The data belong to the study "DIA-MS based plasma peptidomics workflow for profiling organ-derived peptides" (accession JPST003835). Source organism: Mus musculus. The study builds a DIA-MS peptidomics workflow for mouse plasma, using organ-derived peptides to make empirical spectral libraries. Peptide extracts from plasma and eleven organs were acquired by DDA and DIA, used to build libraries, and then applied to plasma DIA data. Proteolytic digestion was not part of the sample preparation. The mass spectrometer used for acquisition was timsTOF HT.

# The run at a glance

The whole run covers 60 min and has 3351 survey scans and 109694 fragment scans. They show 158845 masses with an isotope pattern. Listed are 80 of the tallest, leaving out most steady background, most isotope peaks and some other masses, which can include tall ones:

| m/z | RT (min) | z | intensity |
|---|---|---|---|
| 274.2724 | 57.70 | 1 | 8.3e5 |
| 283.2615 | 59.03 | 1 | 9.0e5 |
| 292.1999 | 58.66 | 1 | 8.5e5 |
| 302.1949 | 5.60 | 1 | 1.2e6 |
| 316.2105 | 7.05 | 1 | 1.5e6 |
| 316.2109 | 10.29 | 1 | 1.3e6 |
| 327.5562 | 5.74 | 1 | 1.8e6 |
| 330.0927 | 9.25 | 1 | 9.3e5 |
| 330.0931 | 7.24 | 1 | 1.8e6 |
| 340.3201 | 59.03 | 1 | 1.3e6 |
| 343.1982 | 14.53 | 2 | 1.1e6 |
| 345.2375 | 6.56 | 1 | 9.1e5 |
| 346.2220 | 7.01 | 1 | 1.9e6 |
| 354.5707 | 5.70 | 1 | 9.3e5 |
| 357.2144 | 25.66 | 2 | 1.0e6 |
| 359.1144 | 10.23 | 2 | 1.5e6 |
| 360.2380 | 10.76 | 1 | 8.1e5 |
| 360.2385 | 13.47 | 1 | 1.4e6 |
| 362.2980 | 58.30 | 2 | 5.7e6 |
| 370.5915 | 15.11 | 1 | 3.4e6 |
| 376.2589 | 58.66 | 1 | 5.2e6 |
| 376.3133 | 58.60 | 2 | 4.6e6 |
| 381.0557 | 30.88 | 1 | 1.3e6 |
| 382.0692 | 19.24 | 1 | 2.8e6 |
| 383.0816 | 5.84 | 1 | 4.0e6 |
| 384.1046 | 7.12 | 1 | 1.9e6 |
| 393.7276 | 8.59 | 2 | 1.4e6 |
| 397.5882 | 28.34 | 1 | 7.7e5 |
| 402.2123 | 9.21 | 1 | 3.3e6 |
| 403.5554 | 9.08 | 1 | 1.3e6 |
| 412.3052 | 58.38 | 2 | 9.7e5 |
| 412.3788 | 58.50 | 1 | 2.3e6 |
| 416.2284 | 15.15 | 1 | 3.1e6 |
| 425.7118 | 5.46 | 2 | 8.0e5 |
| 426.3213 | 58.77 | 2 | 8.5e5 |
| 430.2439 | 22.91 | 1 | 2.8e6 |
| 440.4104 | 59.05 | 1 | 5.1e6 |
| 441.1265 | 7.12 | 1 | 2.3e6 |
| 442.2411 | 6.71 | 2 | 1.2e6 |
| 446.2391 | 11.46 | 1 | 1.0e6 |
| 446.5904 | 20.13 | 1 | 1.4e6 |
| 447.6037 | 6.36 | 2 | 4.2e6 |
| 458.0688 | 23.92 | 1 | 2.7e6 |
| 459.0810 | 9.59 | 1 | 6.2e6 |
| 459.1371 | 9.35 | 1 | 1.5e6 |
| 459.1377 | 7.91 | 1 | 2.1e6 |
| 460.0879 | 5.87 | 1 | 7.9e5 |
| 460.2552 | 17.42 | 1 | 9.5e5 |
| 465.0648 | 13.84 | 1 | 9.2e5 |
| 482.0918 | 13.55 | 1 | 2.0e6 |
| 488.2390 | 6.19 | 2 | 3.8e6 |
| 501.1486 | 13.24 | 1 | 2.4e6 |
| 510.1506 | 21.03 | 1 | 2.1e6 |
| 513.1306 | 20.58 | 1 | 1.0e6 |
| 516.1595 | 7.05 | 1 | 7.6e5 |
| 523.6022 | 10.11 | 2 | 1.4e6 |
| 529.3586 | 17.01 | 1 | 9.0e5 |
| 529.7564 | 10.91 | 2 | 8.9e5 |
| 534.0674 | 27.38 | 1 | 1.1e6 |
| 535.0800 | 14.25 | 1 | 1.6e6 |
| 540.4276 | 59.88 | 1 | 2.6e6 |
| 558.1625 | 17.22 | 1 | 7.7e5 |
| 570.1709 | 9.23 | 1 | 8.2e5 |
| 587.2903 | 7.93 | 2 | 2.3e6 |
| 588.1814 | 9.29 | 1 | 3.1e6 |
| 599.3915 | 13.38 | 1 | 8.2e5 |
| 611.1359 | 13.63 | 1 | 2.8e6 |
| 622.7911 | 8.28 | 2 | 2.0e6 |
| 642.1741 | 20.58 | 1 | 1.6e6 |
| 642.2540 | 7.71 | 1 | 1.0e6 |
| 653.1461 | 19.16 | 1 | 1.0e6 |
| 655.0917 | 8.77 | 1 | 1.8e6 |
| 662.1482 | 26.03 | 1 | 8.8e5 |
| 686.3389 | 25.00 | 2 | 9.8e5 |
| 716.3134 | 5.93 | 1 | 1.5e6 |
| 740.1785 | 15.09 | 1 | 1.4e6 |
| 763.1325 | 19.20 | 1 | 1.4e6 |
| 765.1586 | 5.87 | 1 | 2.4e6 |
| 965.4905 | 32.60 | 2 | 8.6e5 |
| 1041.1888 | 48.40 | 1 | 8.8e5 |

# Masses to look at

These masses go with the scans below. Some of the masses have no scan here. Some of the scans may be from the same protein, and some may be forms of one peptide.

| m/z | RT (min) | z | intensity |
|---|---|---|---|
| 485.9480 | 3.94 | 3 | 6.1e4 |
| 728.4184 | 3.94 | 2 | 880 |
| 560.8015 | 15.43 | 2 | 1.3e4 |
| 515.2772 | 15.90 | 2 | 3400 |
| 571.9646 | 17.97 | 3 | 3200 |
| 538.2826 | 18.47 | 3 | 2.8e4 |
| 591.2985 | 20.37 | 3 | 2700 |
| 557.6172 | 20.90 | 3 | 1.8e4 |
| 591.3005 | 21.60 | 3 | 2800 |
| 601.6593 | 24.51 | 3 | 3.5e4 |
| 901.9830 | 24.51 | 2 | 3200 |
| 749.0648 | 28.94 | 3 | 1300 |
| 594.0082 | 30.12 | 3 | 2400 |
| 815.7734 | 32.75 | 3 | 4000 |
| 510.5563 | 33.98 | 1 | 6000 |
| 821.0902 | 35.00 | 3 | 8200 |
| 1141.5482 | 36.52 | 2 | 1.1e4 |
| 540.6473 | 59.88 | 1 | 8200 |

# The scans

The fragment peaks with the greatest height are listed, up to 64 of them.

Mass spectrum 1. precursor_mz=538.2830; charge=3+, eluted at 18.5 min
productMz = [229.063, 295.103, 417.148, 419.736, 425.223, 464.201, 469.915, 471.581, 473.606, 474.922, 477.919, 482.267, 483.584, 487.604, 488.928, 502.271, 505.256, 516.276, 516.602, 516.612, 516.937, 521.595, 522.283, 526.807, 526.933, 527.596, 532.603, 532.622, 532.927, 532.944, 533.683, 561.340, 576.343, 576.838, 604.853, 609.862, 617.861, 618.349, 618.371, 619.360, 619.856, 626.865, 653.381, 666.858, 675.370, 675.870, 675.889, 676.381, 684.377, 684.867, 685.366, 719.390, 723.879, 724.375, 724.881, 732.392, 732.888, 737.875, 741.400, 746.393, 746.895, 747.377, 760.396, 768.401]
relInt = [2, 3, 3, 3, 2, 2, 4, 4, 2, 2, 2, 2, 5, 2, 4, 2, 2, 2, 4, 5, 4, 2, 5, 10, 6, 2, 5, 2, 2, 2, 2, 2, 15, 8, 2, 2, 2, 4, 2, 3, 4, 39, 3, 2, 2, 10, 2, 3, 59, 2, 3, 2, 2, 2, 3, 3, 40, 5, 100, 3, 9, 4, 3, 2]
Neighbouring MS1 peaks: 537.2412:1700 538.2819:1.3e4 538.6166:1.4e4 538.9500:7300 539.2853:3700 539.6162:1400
Suggested sequence: MNDTVTIRTRKFM
Estimated probability: 0.50
Also possible: MNDTVTLRTRKFM [0.50]
These differ only by I and L, which have the same mass.
From: Small ribosomal subunit protein eS24 (Rps24, P62849)
Labelled peaks (first sequence): 229.063 b2-NH3; 419.736 y6++; 425.223 y3; 526.807 y8++; 532.603 precursor-NH3+++; 576.343 y9++; 617.861 y10-H2O++; 618.349 y10-NH3++; 626.865 y10++; 675.370 y11-H2O++; 675.870 y11-NH3++; 684.377 y11++; 723.879 b12-NH3++; 724.375 b12-NH3++ iso1; 724.881 b12-NH3++ iso2; 732.392 b12++; 732.888 y12-NH3++; 741.400 y12++

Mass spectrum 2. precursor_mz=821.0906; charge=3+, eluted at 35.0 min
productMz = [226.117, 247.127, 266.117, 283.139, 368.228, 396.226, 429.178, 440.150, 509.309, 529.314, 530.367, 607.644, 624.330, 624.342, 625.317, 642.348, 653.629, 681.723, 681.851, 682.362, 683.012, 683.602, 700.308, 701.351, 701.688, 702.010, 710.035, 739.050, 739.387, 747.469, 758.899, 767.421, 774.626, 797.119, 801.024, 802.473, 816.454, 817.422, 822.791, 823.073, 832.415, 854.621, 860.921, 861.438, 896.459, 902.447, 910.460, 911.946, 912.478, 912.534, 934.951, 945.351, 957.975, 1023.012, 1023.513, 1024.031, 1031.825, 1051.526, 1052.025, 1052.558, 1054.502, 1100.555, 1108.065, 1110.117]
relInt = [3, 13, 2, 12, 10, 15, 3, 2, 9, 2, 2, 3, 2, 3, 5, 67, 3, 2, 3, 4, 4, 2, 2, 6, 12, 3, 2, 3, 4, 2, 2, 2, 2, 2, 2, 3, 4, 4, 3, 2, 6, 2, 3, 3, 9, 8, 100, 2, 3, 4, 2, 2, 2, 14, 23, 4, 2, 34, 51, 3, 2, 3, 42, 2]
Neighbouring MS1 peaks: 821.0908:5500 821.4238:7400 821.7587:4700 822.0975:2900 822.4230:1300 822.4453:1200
Suggested sequence: SPFNGVRDRAYVSVDGVPQGILD
Estimated probability: 0.90
From: Beta-galactosidase (Glb1, P23780)
Labelled peaks: 226.117 internal PQ; 247.127 y2; 283.139 internal PQG; 396.226 internal PQGI; 429.178 b4-NH3; 509.309 internal PQGIL; 624.330 y6-H2O; 625.317 y6-NH3; 642.348 y6; 681.851 b12++; 832.415 b15++; 860.921 b16++; 910.460 b17++; 1023.012 b19++; 1023.513 b19++ iso1; 1051.526 b20++; 1052.025 b20++ iso1; 1100.555 b10; 1108.065 b21++

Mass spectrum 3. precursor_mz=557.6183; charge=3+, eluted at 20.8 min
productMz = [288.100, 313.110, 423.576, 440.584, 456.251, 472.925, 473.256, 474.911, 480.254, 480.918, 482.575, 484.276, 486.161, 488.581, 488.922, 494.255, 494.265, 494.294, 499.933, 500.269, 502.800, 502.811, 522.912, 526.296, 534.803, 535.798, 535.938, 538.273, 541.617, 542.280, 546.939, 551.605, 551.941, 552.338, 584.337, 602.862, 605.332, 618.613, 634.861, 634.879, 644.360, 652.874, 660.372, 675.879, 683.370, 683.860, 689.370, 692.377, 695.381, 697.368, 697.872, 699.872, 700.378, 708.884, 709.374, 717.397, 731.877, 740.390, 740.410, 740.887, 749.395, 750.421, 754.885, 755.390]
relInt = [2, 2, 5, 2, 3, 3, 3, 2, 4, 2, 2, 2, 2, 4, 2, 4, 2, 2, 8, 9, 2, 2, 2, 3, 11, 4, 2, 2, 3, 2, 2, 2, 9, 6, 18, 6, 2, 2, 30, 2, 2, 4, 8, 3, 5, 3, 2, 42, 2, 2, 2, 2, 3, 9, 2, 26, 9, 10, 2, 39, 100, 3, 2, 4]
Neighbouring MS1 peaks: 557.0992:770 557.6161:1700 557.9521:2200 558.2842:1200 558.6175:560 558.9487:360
Suggested sequence: [Acetyl]-MNDTVTIRTRKFM[Oxidation]
Estimated probability: 0.50
Also possible: [Acetyl]-MNDTVTLRTRKFM[Oxidation] [0.50]
These differ only by I and L, which have the same mass.
From: Small ribosomal subunit protein eS24 (Rps24, P62849)
Labelled peaks (first sequence): 288.100 b2; 423.576 y10+++; 484.276 y7++; 486.161 b4-H2O; 499.933 y12+++; 500.269 y12+++ iso1; 502.800 y8-CH4SO++; 534.803 y8++; 551.941 precursor-NH3+++; 552.338 y9-CH4SO++; 584.337 y9++; 602.862 y10-CH4SO++; 634.861 y10++; 660.372 y11-CH4SO++; 683.370 y11-H2O++; 683.860 y11-NH3++; 692.377 y11++; 717.397 y12-CH4SO++; 740.390 y12-H2O++; 740.887 y12-NH3++; 749.395 y12++

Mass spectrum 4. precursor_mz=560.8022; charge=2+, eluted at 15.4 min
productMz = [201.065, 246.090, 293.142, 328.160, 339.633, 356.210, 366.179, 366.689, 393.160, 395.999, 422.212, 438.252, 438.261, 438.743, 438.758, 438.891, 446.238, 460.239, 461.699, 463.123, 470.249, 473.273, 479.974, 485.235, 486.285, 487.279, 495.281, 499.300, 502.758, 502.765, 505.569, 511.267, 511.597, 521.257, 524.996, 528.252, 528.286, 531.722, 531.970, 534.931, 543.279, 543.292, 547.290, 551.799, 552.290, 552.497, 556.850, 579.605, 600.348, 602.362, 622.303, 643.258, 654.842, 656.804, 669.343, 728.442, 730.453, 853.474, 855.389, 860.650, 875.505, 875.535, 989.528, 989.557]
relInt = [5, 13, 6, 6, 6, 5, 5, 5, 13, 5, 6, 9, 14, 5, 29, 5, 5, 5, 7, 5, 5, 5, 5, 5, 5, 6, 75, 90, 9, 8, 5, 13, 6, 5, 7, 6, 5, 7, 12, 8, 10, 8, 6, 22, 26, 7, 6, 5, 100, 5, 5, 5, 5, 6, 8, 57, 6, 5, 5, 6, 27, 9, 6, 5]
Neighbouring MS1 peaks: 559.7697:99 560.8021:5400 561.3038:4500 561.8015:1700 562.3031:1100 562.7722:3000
Suggested sequence: MNFKTPRGAV
Estimated probability: 0.99
From: Small ribosomal subunit protein eS17 (Rps17, P63276)
Labelled peaks: 246.090 b2; 356.210 y7-NH3++; 393.160 b3; 438.261 y8++; 495.281 y9++; 499.300 y5; 521.257 b4; 551.799 precursor-H2O++; 552.290 precursor-NH3++; 600.348 y6; 622.303 b5; 728.442 y7; 875.505 y8; 989.557 y9

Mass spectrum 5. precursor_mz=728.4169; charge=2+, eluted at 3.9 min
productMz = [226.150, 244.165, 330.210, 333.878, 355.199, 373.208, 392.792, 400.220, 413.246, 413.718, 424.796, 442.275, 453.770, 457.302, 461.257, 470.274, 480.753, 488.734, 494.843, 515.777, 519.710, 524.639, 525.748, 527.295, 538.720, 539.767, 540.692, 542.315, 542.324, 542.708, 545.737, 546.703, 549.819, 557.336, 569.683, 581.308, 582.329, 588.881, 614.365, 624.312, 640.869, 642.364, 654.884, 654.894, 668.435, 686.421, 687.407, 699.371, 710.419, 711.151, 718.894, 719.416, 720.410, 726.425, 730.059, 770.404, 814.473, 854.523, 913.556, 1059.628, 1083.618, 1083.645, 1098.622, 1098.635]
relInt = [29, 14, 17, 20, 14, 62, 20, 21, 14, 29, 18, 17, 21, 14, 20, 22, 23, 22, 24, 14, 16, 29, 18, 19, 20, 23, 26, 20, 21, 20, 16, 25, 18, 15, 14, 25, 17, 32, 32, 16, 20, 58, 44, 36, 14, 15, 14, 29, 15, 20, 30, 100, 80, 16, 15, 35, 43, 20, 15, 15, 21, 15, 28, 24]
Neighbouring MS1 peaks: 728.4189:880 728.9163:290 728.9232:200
Suggested sequence: GTAKANVGAGKKPKE
Estimated probability: 0.99
From: Small ribosomal subunit protein eS24 (Rps24, P62849)
Labelled peaks: 355.199 y3-H2O; 373.208 y3; 542.315 b12++; 549.819 y11++; 582.329 b13-NH3++; 614.365 a7; 640.869 y13-NH3++; 642.364 b7; 654.894 b14++; 686.421 y6; 699.371 b8; 719.416 precursor-H2O++; 770.404 b9; 814.473 y8; 913.556 y9; 1083.618 b12; 1098.622 y11

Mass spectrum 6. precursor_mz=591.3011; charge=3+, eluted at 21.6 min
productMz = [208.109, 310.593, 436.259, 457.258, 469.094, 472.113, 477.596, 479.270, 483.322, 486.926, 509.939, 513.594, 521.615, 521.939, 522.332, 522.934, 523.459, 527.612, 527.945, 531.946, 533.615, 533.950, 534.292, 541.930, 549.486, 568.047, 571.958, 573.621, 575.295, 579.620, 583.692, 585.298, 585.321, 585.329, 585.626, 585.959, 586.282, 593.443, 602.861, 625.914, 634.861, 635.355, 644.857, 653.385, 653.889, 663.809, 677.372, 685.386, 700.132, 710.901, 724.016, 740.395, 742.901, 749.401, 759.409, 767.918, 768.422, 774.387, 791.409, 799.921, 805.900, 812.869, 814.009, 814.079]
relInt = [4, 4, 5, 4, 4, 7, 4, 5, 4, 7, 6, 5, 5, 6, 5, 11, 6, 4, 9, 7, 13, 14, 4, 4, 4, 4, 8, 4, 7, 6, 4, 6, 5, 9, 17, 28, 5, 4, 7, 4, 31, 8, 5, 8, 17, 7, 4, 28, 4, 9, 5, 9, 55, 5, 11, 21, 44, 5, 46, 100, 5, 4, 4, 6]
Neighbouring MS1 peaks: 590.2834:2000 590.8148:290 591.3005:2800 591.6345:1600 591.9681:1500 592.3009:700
Suggested sequence: [Acetyl]-MNDTVTIRTRKFM[Oxidation]T
Estimated probability: 0.45
Also possible: [Acetyl]-MNDTVTLRTRKFM[Oxidation]T [0.45]
These differ only by I and L, which have the same mass.
From: Small ribosomal subunit protein eS24 (Rps24, P62849)
Labelled peaks (first sequence): 457.258 y11+++; 533.615 y13+++; 533.950 y13+++ iso1; 585.298 precursor-H2O+++; 585.329 y9++; 585.626 precursor-NH3+++; 585.959 precursor-NH3+++ iso1; 602.861 y10-CH4SO++; 634.861 y10++; 653.385 y11-CH4SO++; 685.386 y11++; 710.901 y12-CH4SO++; 742.901 y12++; 767.918 y13-CH4SO++; 791.409 y13-NH3++; 799.921 y13++

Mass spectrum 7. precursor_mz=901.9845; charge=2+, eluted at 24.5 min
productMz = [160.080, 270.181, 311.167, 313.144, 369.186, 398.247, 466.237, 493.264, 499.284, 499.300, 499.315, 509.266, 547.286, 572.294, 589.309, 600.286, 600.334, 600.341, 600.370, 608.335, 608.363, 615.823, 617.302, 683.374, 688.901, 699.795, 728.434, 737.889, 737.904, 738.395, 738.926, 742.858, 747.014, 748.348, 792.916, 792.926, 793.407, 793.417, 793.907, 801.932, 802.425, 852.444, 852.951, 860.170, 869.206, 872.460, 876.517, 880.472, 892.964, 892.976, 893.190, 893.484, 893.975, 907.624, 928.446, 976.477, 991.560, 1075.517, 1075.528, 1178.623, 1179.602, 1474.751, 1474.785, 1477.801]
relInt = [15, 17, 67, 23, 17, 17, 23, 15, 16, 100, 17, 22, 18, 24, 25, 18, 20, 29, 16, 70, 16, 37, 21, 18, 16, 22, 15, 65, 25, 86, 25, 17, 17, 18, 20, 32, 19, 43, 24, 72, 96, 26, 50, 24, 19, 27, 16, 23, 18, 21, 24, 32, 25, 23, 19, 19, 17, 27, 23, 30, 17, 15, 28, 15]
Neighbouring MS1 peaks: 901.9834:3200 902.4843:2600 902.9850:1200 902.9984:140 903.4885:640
Relative to scan 4, the neutral mass is about 682.36 Da heavier. The peaks in common include that scan's y5, y6 and y7. Moved by the same mass: scan 4's b2 to 928.446 (b9 here), b3 to 1075.528 (b10 here).
Suggested sequence: VTQPTVGMNFKTPRGAV
Estimated probability: 0.99
From: Small ribosomal subunit protein eS17 (Rps17, P63276)
Labelled peaks: 311.167 b3-H2O; 499.300 y5; 509.266 b5-H2O; 589.309 y11++; 600.341 y6; 608.335 b6-H2O; 683.374 b7; 728.434 y7; 737.889 y14++; 738.395 y14++ iso1; 792.916 y15-H2O++; 793.407 y15-NH3++; 793.907 y15-NH3++ iso1; 801.932 y15++; 852.444 y16++; 852.951 y16++ iso1; 892.976 precursor-H2O++; 893.484 precursor-NH3++; 928.446 b9; 1075.528 b10; 1474.785 y14

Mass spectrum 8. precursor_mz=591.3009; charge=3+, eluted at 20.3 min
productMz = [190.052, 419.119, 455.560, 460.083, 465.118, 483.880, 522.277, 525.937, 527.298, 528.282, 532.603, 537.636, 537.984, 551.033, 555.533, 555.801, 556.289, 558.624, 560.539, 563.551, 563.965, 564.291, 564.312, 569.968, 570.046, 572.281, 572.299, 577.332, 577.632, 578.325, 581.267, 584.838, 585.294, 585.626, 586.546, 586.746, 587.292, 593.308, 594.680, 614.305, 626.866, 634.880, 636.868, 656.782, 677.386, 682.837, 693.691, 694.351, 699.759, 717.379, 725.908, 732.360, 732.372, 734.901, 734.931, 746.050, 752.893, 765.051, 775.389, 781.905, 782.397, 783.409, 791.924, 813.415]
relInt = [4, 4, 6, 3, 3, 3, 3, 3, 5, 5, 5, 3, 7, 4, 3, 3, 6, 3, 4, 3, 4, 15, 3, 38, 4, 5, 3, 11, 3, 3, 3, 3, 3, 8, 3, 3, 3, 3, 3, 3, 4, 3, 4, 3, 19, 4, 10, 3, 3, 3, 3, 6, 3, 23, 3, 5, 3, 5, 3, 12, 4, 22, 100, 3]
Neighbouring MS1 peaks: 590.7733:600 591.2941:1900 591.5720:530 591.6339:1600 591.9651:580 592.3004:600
Suggested sequence: [Acetyl]-M[Oxidation]NDTVTIRTRKFMT
Estimated probability: 0.45
Also possible: [Acetyl]-M[Oxidation]NDTVTLRTRKFMT [0.45]
These differ only by I and L, which have the same mass.
From: Small ribosomal subunit protein eS24 (Rps24, P62849)
Labelled peaks (first sequence): 190.052 b1; 419.119 b3; 528.282 y13+++; 569.968 precursor-CH4SO+++; 577.332 y9++; 585.294 precursor-H2O+++; 585.626 precursor-NH3+++; 626.866 y10++; 677.386 y11++; 725.908 y12-H2O++; 734.901 y12++; 752.893 b12-NH3++; 783.409 y6; 791.924 y13++

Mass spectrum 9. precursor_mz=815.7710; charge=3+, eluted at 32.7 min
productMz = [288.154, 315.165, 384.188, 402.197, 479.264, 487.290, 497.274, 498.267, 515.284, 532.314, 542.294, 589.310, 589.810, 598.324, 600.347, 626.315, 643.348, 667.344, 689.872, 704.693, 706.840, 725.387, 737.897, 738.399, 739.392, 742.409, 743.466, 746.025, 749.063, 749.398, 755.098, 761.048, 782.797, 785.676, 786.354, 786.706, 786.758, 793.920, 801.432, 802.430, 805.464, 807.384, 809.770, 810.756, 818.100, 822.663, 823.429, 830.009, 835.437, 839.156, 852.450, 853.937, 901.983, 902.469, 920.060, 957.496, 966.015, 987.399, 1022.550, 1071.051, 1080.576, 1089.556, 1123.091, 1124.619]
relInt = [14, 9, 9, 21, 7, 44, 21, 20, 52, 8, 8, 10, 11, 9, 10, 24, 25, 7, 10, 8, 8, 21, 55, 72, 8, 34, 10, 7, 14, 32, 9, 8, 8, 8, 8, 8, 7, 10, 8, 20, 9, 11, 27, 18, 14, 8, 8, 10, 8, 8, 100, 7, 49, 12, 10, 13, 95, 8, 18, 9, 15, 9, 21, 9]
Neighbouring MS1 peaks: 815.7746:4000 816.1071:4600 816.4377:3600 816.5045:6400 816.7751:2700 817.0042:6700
Relative to scan 7, the neutral mass is about 642.34 Da heavier. Recurring here: that scan's y6, y11++, y14++ and y16++. Moved by the same mass, divided by the ion's charge: that scan's y15++ to 1123.091 (y21++ here).
Suggested sequence: SLSNLQVTQPTVGMNFKTPRGAV
Estimated probability: 0.90
From: Small ribosomal subunit protein eS17 (Rps17, P63276)
Labelled peaks: 288.154 b3; 315.165 internal LSN; 384.188 b4-H2O; 402.197 b4; 487.290 a5; 497.274 b5-H2O; 515.284 b5; 589.310 y11++; 589.810 y11++ iso1; 600.347 y6; 626.315 b6-NH3; 643.348 b6; 725.387 b7-NH3; 737.897 y14++; 738.399 y14++ iso1; 742.409 b7; 749.063 y21+++; 749.398 y21+++ iso1; 786.758 y22+++; 809.770 precursor-H2O+++; 852.450 y16++; 901.983 y17++; 957.496 y18-NH3++; 966.015 y18++; 1071.051 y20-NH3++; 1123.091 y21++

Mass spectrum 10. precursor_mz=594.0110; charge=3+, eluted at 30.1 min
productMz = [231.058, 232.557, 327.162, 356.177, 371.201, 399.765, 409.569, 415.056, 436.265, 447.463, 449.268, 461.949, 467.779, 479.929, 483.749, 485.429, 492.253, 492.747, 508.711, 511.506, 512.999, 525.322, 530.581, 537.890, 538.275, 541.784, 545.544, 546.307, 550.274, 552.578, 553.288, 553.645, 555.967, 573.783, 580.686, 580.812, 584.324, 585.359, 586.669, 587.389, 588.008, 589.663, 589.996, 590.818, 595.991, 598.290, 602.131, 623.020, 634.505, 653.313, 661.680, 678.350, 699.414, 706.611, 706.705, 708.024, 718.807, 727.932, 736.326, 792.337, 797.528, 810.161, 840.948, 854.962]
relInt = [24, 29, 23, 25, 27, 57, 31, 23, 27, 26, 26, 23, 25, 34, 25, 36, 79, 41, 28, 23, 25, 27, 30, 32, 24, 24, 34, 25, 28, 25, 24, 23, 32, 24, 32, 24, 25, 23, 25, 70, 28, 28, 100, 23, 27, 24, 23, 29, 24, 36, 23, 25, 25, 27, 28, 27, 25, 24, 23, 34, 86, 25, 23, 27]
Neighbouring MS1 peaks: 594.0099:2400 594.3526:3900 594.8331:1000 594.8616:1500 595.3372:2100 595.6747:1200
Suggested sequence: not identified

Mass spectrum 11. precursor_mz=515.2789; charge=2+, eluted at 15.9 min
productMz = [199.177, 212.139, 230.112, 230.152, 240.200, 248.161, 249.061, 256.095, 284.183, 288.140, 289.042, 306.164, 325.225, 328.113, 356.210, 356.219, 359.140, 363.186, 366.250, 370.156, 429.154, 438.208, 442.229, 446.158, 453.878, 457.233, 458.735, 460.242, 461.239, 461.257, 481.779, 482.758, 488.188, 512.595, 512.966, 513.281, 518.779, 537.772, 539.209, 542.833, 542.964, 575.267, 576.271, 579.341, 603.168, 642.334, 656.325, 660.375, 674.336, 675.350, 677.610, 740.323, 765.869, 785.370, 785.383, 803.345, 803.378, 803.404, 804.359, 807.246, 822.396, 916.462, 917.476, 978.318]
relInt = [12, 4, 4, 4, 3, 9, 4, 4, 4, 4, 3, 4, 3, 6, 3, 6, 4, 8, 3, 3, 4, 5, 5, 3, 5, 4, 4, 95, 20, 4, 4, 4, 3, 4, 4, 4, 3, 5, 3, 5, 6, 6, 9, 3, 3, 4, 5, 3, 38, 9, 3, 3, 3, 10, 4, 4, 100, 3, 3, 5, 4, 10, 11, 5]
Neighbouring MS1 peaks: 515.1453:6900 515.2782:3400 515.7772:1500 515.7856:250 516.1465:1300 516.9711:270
Suggested sequence: IIEVDPDTK
Estimated probability: 0.99
From: Small ribosomal subunit protein eS17 (Rps17, P63276)
Labelled peaks: 230.152 y2-H2O; 248.161 y2; 288.140 y5++; 328.113 internal DPD; 356.219 b3; 363.186 y3; 442.229 y4-H2O; 457.233 internal IEVD; 458.735 y8++; 460.242 y4; 575.267 y5; 656.325 y6-H2O; 674.336 y6; 785.370 y7-H2O; 803.378 y7; 916.462 y8

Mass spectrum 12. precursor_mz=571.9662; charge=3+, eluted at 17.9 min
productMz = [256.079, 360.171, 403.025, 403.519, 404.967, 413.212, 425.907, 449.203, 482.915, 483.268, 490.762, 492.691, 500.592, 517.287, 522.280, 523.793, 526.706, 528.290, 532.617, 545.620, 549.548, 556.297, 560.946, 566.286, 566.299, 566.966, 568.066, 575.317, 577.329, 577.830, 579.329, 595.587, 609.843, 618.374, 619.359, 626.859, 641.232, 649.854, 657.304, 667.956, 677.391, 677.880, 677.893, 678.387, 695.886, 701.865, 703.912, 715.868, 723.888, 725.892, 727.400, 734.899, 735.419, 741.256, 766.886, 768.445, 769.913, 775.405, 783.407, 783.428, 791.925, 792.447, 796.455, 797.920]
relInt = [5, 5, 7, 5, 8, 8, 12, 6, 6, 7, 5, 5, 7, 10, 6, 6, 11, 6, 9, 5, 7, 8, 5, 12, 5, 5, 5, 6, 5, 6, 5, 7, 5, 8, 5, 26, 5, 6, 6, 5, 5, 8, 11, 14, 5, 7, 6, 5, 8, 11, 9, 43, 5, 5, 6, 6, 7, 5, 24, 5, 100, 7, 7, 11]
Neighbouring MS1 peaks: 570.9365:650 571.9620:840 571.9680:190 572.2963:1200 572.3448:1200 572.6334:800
Suggested sequence: MNDTVTIRTRKFMT
Estimated probability: 0.50
Also possible: MNDTVTLRTRKFMT [0.50]
These differ only by I and L, which have the same mass.
From: Small ribosomal subunit protein eS24 (Rps24, P62849)
Labelled peaks (first sequence): 566.286 precursor-NH3+++; 577.329 y9++; 577.830 y9++ iso1; 626.859 y10++; 649.854 b11-H2O++; 677.391 y11++; 723.888 b12-NH3++; 725.892 y12-H2O++; 734.899 y12++; 783.407 y13-NH3++; 783.428 y6; 791.925 y13++; 797.920 b13++

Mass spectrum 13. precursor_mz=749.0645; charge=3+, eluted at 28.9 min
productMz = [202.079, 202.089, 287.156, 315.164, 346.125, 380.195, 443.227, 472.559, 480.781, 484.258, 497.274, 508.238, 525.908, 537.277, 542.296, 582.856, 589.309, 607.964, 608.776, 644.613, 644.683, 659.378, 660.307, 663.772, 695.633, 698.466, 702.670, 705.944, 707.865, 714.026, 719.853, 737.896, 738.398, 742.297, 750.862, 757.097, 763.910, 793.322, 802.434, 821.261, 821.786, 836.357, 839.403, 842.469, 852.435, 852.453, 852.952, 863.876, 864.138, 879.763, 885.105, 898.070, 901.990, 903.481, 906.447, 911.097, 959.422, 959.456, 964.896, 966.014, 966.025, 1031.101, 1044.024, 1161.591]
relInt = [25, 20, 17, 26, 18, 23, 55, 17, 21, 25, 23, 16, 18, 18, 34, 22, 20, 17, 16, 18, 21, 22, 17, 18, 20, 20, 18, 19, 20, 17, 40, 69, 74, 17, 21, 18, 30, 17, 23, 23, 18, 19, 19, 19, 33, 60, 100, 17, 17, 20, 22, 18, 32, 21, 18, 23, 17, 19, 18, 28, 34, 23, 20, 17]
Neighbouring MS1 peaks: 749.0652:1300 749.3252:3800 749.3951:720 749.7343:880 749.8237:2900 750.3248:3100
Relative to scan 9, the neutral mass is about 200.12 Da lighter. The peaks in common include scan 9's y11++, y14++, y16++, y17++ and y18++. Shifted by that mass: that scan's b4 to 202.079 (b2 here), b5 to 315.164 (b3 here), b6 to 443.227 (b4 here), b7 to 542.296 (b5 here).
Suggested sequence: SNLQVTQPTVGMNFKTPRGAV
Estimated probability: 0.90
From: Small ribosomal subunit protein eS17 (Rps17, P63276)
Labelled peaks: 202.079 b2; 315.164 b3; 443.227 b4; 542.296 b5; 589.309 y11++; 737.896 y14++; 738.398 y14++ iso1; 852.453 y16++; 852.952 y16++ iso1; 901.990 y17++; 966.014 y18++

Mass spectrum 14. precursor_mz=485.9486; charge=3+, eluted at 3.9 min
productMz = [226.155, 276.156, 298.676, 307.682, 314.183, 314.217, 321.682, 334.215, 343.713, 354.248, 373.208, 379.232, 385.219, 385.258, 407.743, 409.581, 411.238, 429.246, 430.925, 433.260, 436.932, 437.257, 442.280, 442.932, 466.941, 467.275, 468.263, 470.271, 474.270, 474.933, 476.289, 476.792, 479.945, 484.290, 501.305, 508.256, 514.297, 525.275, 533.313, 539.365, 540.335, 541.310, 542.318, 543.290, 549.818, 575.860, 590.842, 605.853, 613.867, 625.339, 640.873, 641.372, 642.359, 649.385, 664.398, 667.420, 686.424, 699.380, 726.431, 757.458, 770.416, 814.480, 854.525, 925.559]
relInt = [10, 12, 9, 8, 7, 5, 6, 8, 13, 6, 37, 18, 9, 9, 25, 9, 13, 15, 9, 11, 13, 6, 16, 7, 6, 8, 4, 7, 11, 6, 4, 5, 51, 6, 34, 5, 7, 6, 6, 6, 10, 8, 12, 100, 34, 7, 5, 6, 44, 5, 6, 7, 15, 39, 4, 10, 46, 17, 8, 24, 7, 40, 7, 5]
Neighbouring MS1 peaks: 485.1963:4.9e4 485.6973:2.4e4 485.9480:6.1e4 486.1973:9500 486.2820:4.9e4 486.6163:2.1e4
The same neutral mass as scan 5, at another charge and at about the same time. Shared peaks include scan 5's b7, b8, b9, b12++, y3, y6, y8 and y11++.
Suggested sequence: GTAKANVGAGKKPKE
Estimated probability: 0.99
From: Small ribosomal subunit protein eS24 (Rps24, P62849)
Labelled peaks: 226.155 internal KP; 276.156 y2; 314.183 internal KAN; 314.217 internal GKK; 321.682 b7++; 343.713 y6++; 354.248 internal KKP; 373.208 y3; 379.232 y7++; 385.219 internal AKAN; 385.258 internal AGKK; 407.743 y8++; 409.581 y12+++; 411.238 b5-H2O; 429.246 b5; 433.260 y13+++; 466.941 y14+++; 467.275 y14+++ iso1; 479.945 precursor-H2O+++; 501.305 y4; 514.297 y10++; 525.275 b6-H2O; 533.313 b12-H2O++; 541.310 y11-NH3++; 542.318 b12++; 543.290 b6; 549.818 y11++; 590.842 b13++; 613.867 y12++; 640.873 y13-NH3++; 641.372 y13-NH3++ iso1; 642.359 b7; 649.385 y13++; 686.424 y6; 699.380 b8; 757.458 y7; 770.416 b9; 814.480 y8

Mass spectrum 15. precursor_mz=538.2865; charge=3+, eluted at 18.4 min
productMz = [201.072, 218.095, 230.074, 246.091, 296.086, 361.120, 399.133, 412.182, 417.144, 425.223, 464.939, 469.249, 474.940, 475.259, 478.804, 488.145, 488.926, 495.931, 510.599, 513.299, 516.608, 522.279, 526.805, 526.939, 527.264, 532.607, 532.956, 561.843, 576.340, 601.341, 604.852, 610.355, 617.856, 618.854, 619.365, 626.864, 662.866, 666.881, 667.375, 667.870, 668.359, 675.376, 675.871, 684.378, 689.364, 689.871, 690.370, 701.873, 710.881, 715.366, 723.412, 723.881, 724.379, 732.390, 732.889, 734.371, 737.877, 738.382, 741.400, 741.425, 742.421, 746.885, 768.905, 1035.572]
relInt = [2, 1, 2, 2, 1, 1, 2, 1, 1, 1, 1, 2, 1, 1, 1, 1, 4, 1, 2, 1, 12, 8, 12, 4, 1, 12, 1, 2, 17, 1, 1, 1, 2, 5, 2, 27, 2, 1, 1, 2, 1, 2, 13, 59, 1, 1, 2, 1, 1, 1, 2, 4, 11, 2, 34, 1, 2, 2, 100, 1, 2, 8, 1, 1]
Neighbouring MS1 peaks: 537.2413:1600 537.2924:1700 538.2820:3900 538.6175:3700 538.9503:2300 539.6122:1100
Suggested sequence: MNDTVTIRTRKFM
Estimated probability: 0.45
Also possible: MNDTVTLRTRKFM [0.45]
These differ only by I and L, which have the same mass.
From: Small ribosomal subunit protein eS24 (Rps24, P62849)
Labelled peaks (first sequence): 218.095 a2; 246.091 b2; 361.120 b3; 425.223 y3; 526.805 y8++; 532.607 precursor-NH3+++; 576.340 y9++; 617.856 y10-H2O++; 626.864 y10++; 675.376 y11-H2O++; 675.871 y11-NH3++; 684.378 y11++; 723.881 b12-NH3++; 732.390 b12++; 732.889 y12-NH3++; 741.400 y12++; 1035.572 y8-NH3

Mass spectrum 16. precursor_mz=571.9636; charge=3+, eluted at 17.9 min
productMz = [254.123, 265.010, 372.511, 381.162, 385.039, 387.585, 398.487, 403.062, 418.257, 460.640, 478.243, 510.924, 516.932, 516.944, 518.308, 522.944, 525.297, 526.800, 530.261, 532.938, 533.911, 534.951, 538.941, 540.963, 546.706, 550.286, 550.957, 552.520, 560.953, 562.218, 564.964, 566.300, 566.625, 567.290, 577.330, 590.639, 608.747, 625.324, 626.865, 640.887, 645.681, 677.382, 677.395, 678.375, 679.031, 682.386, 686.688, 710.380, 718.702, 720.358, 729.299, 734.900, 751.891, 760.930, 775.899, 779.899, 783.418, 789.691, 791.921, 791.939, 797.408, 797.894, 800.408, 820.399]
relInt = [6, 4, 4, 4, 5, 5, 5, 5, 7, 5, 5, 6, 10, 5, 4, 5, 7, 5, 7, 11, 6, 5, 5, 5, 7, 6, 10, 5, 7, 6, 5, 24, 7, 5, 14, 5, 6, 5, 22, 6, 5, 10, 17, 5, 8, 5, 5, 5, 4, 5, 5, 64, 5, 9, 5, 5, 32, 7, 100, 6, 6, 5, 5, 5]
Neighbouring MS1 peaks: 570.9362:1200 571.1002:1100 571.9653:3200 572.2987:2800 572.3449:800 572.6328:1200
Suggested sequence: MNDTVTIRTRKFMT
Estimated probability: 0.50
Also possible: MNDTVTLRTRKFMT [0.50]
These differ only by I and L, which have the same mass.
From: Small ribosomal subunit protein eS24 (Rps24, P62849)
Labelled peaks (first sequence): 526.800 y8++; 577.330 y9++; 626.865 y10++; 677.382 y11++; 734.900 y12++; 783.418 y6; 791.921 y13++

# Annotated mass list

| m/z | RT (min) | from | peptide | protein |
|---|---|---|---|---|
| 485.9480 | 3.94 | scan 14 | GTAKANVGAGKKPKE | Rps24 |
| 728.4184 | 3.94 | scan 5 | GTAKANVGAGKKPKE | Rps24 |
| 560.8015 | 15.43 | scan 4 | MNFKTPRGAV | Rps17 |
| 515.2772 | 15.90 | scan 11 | IIEVDPDTK | Rps17 |
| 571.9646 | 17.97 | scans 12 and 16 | MNDTVTIRTRKFMT (I or L uncertain) | Rps24 |
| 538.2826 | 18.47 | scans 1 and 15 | MNDTVTIRTRKFM (I or L uncertain) | Rps24 |
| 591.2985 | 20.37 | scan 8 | [Acetyl]-M[Oxidation]NDTVTIRTRKFMT (I or L uncertain) | Rps24 |
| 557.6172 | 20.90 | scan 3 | [Acetyl]-MNDTVTIRTRKFM[Oxidation] (I or L uncertain) | Rps24 |
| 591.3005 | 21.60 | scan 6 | [Acetyl]-MNDTVTIRTRKFM[Oxidation]T (I or L uncertain) | Rps24 |
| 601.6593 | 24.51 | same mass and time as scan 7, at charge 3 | VTQPTVGMNFKTPRGAV | Rps17 |
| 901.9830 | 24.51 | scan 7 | VTQPTVGMNFKTPRGAV | Rps17 |
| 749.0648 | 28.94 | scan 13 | SNLQVTQPTVGMNFKTPRGAV | Rps17 |
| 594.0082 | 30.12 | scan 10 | unknown | - |
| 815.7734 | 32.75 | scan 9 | SLSNLQVTQPTVGMNFKTPRGAV | Rps17 |
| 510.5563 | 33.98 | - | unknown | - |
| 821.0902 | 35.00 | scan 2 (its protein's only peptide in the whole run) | SPFNGVRDRAYVSVDGVPQGILD | Glb1 (rests on one peptide) |
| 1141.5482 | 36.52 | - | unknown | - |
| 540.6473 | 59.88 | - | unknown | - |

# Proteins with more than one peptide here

- Scans 1, 3, 5, 6, 8, 12, 14, 15 and 16: 3 peptides of Small ribosomal subunit protein eS24 (Rps24, P62849). These scans cover residues 1-14 and 119-133 of its 133 residues.
- Scans 4, 7, 9, 11 and 13: 5 peptides of Small ribosomal subunit protein eS17 (Rps17, P63276). These scans cover residues 95-103 and 113-135 of its 135 residues.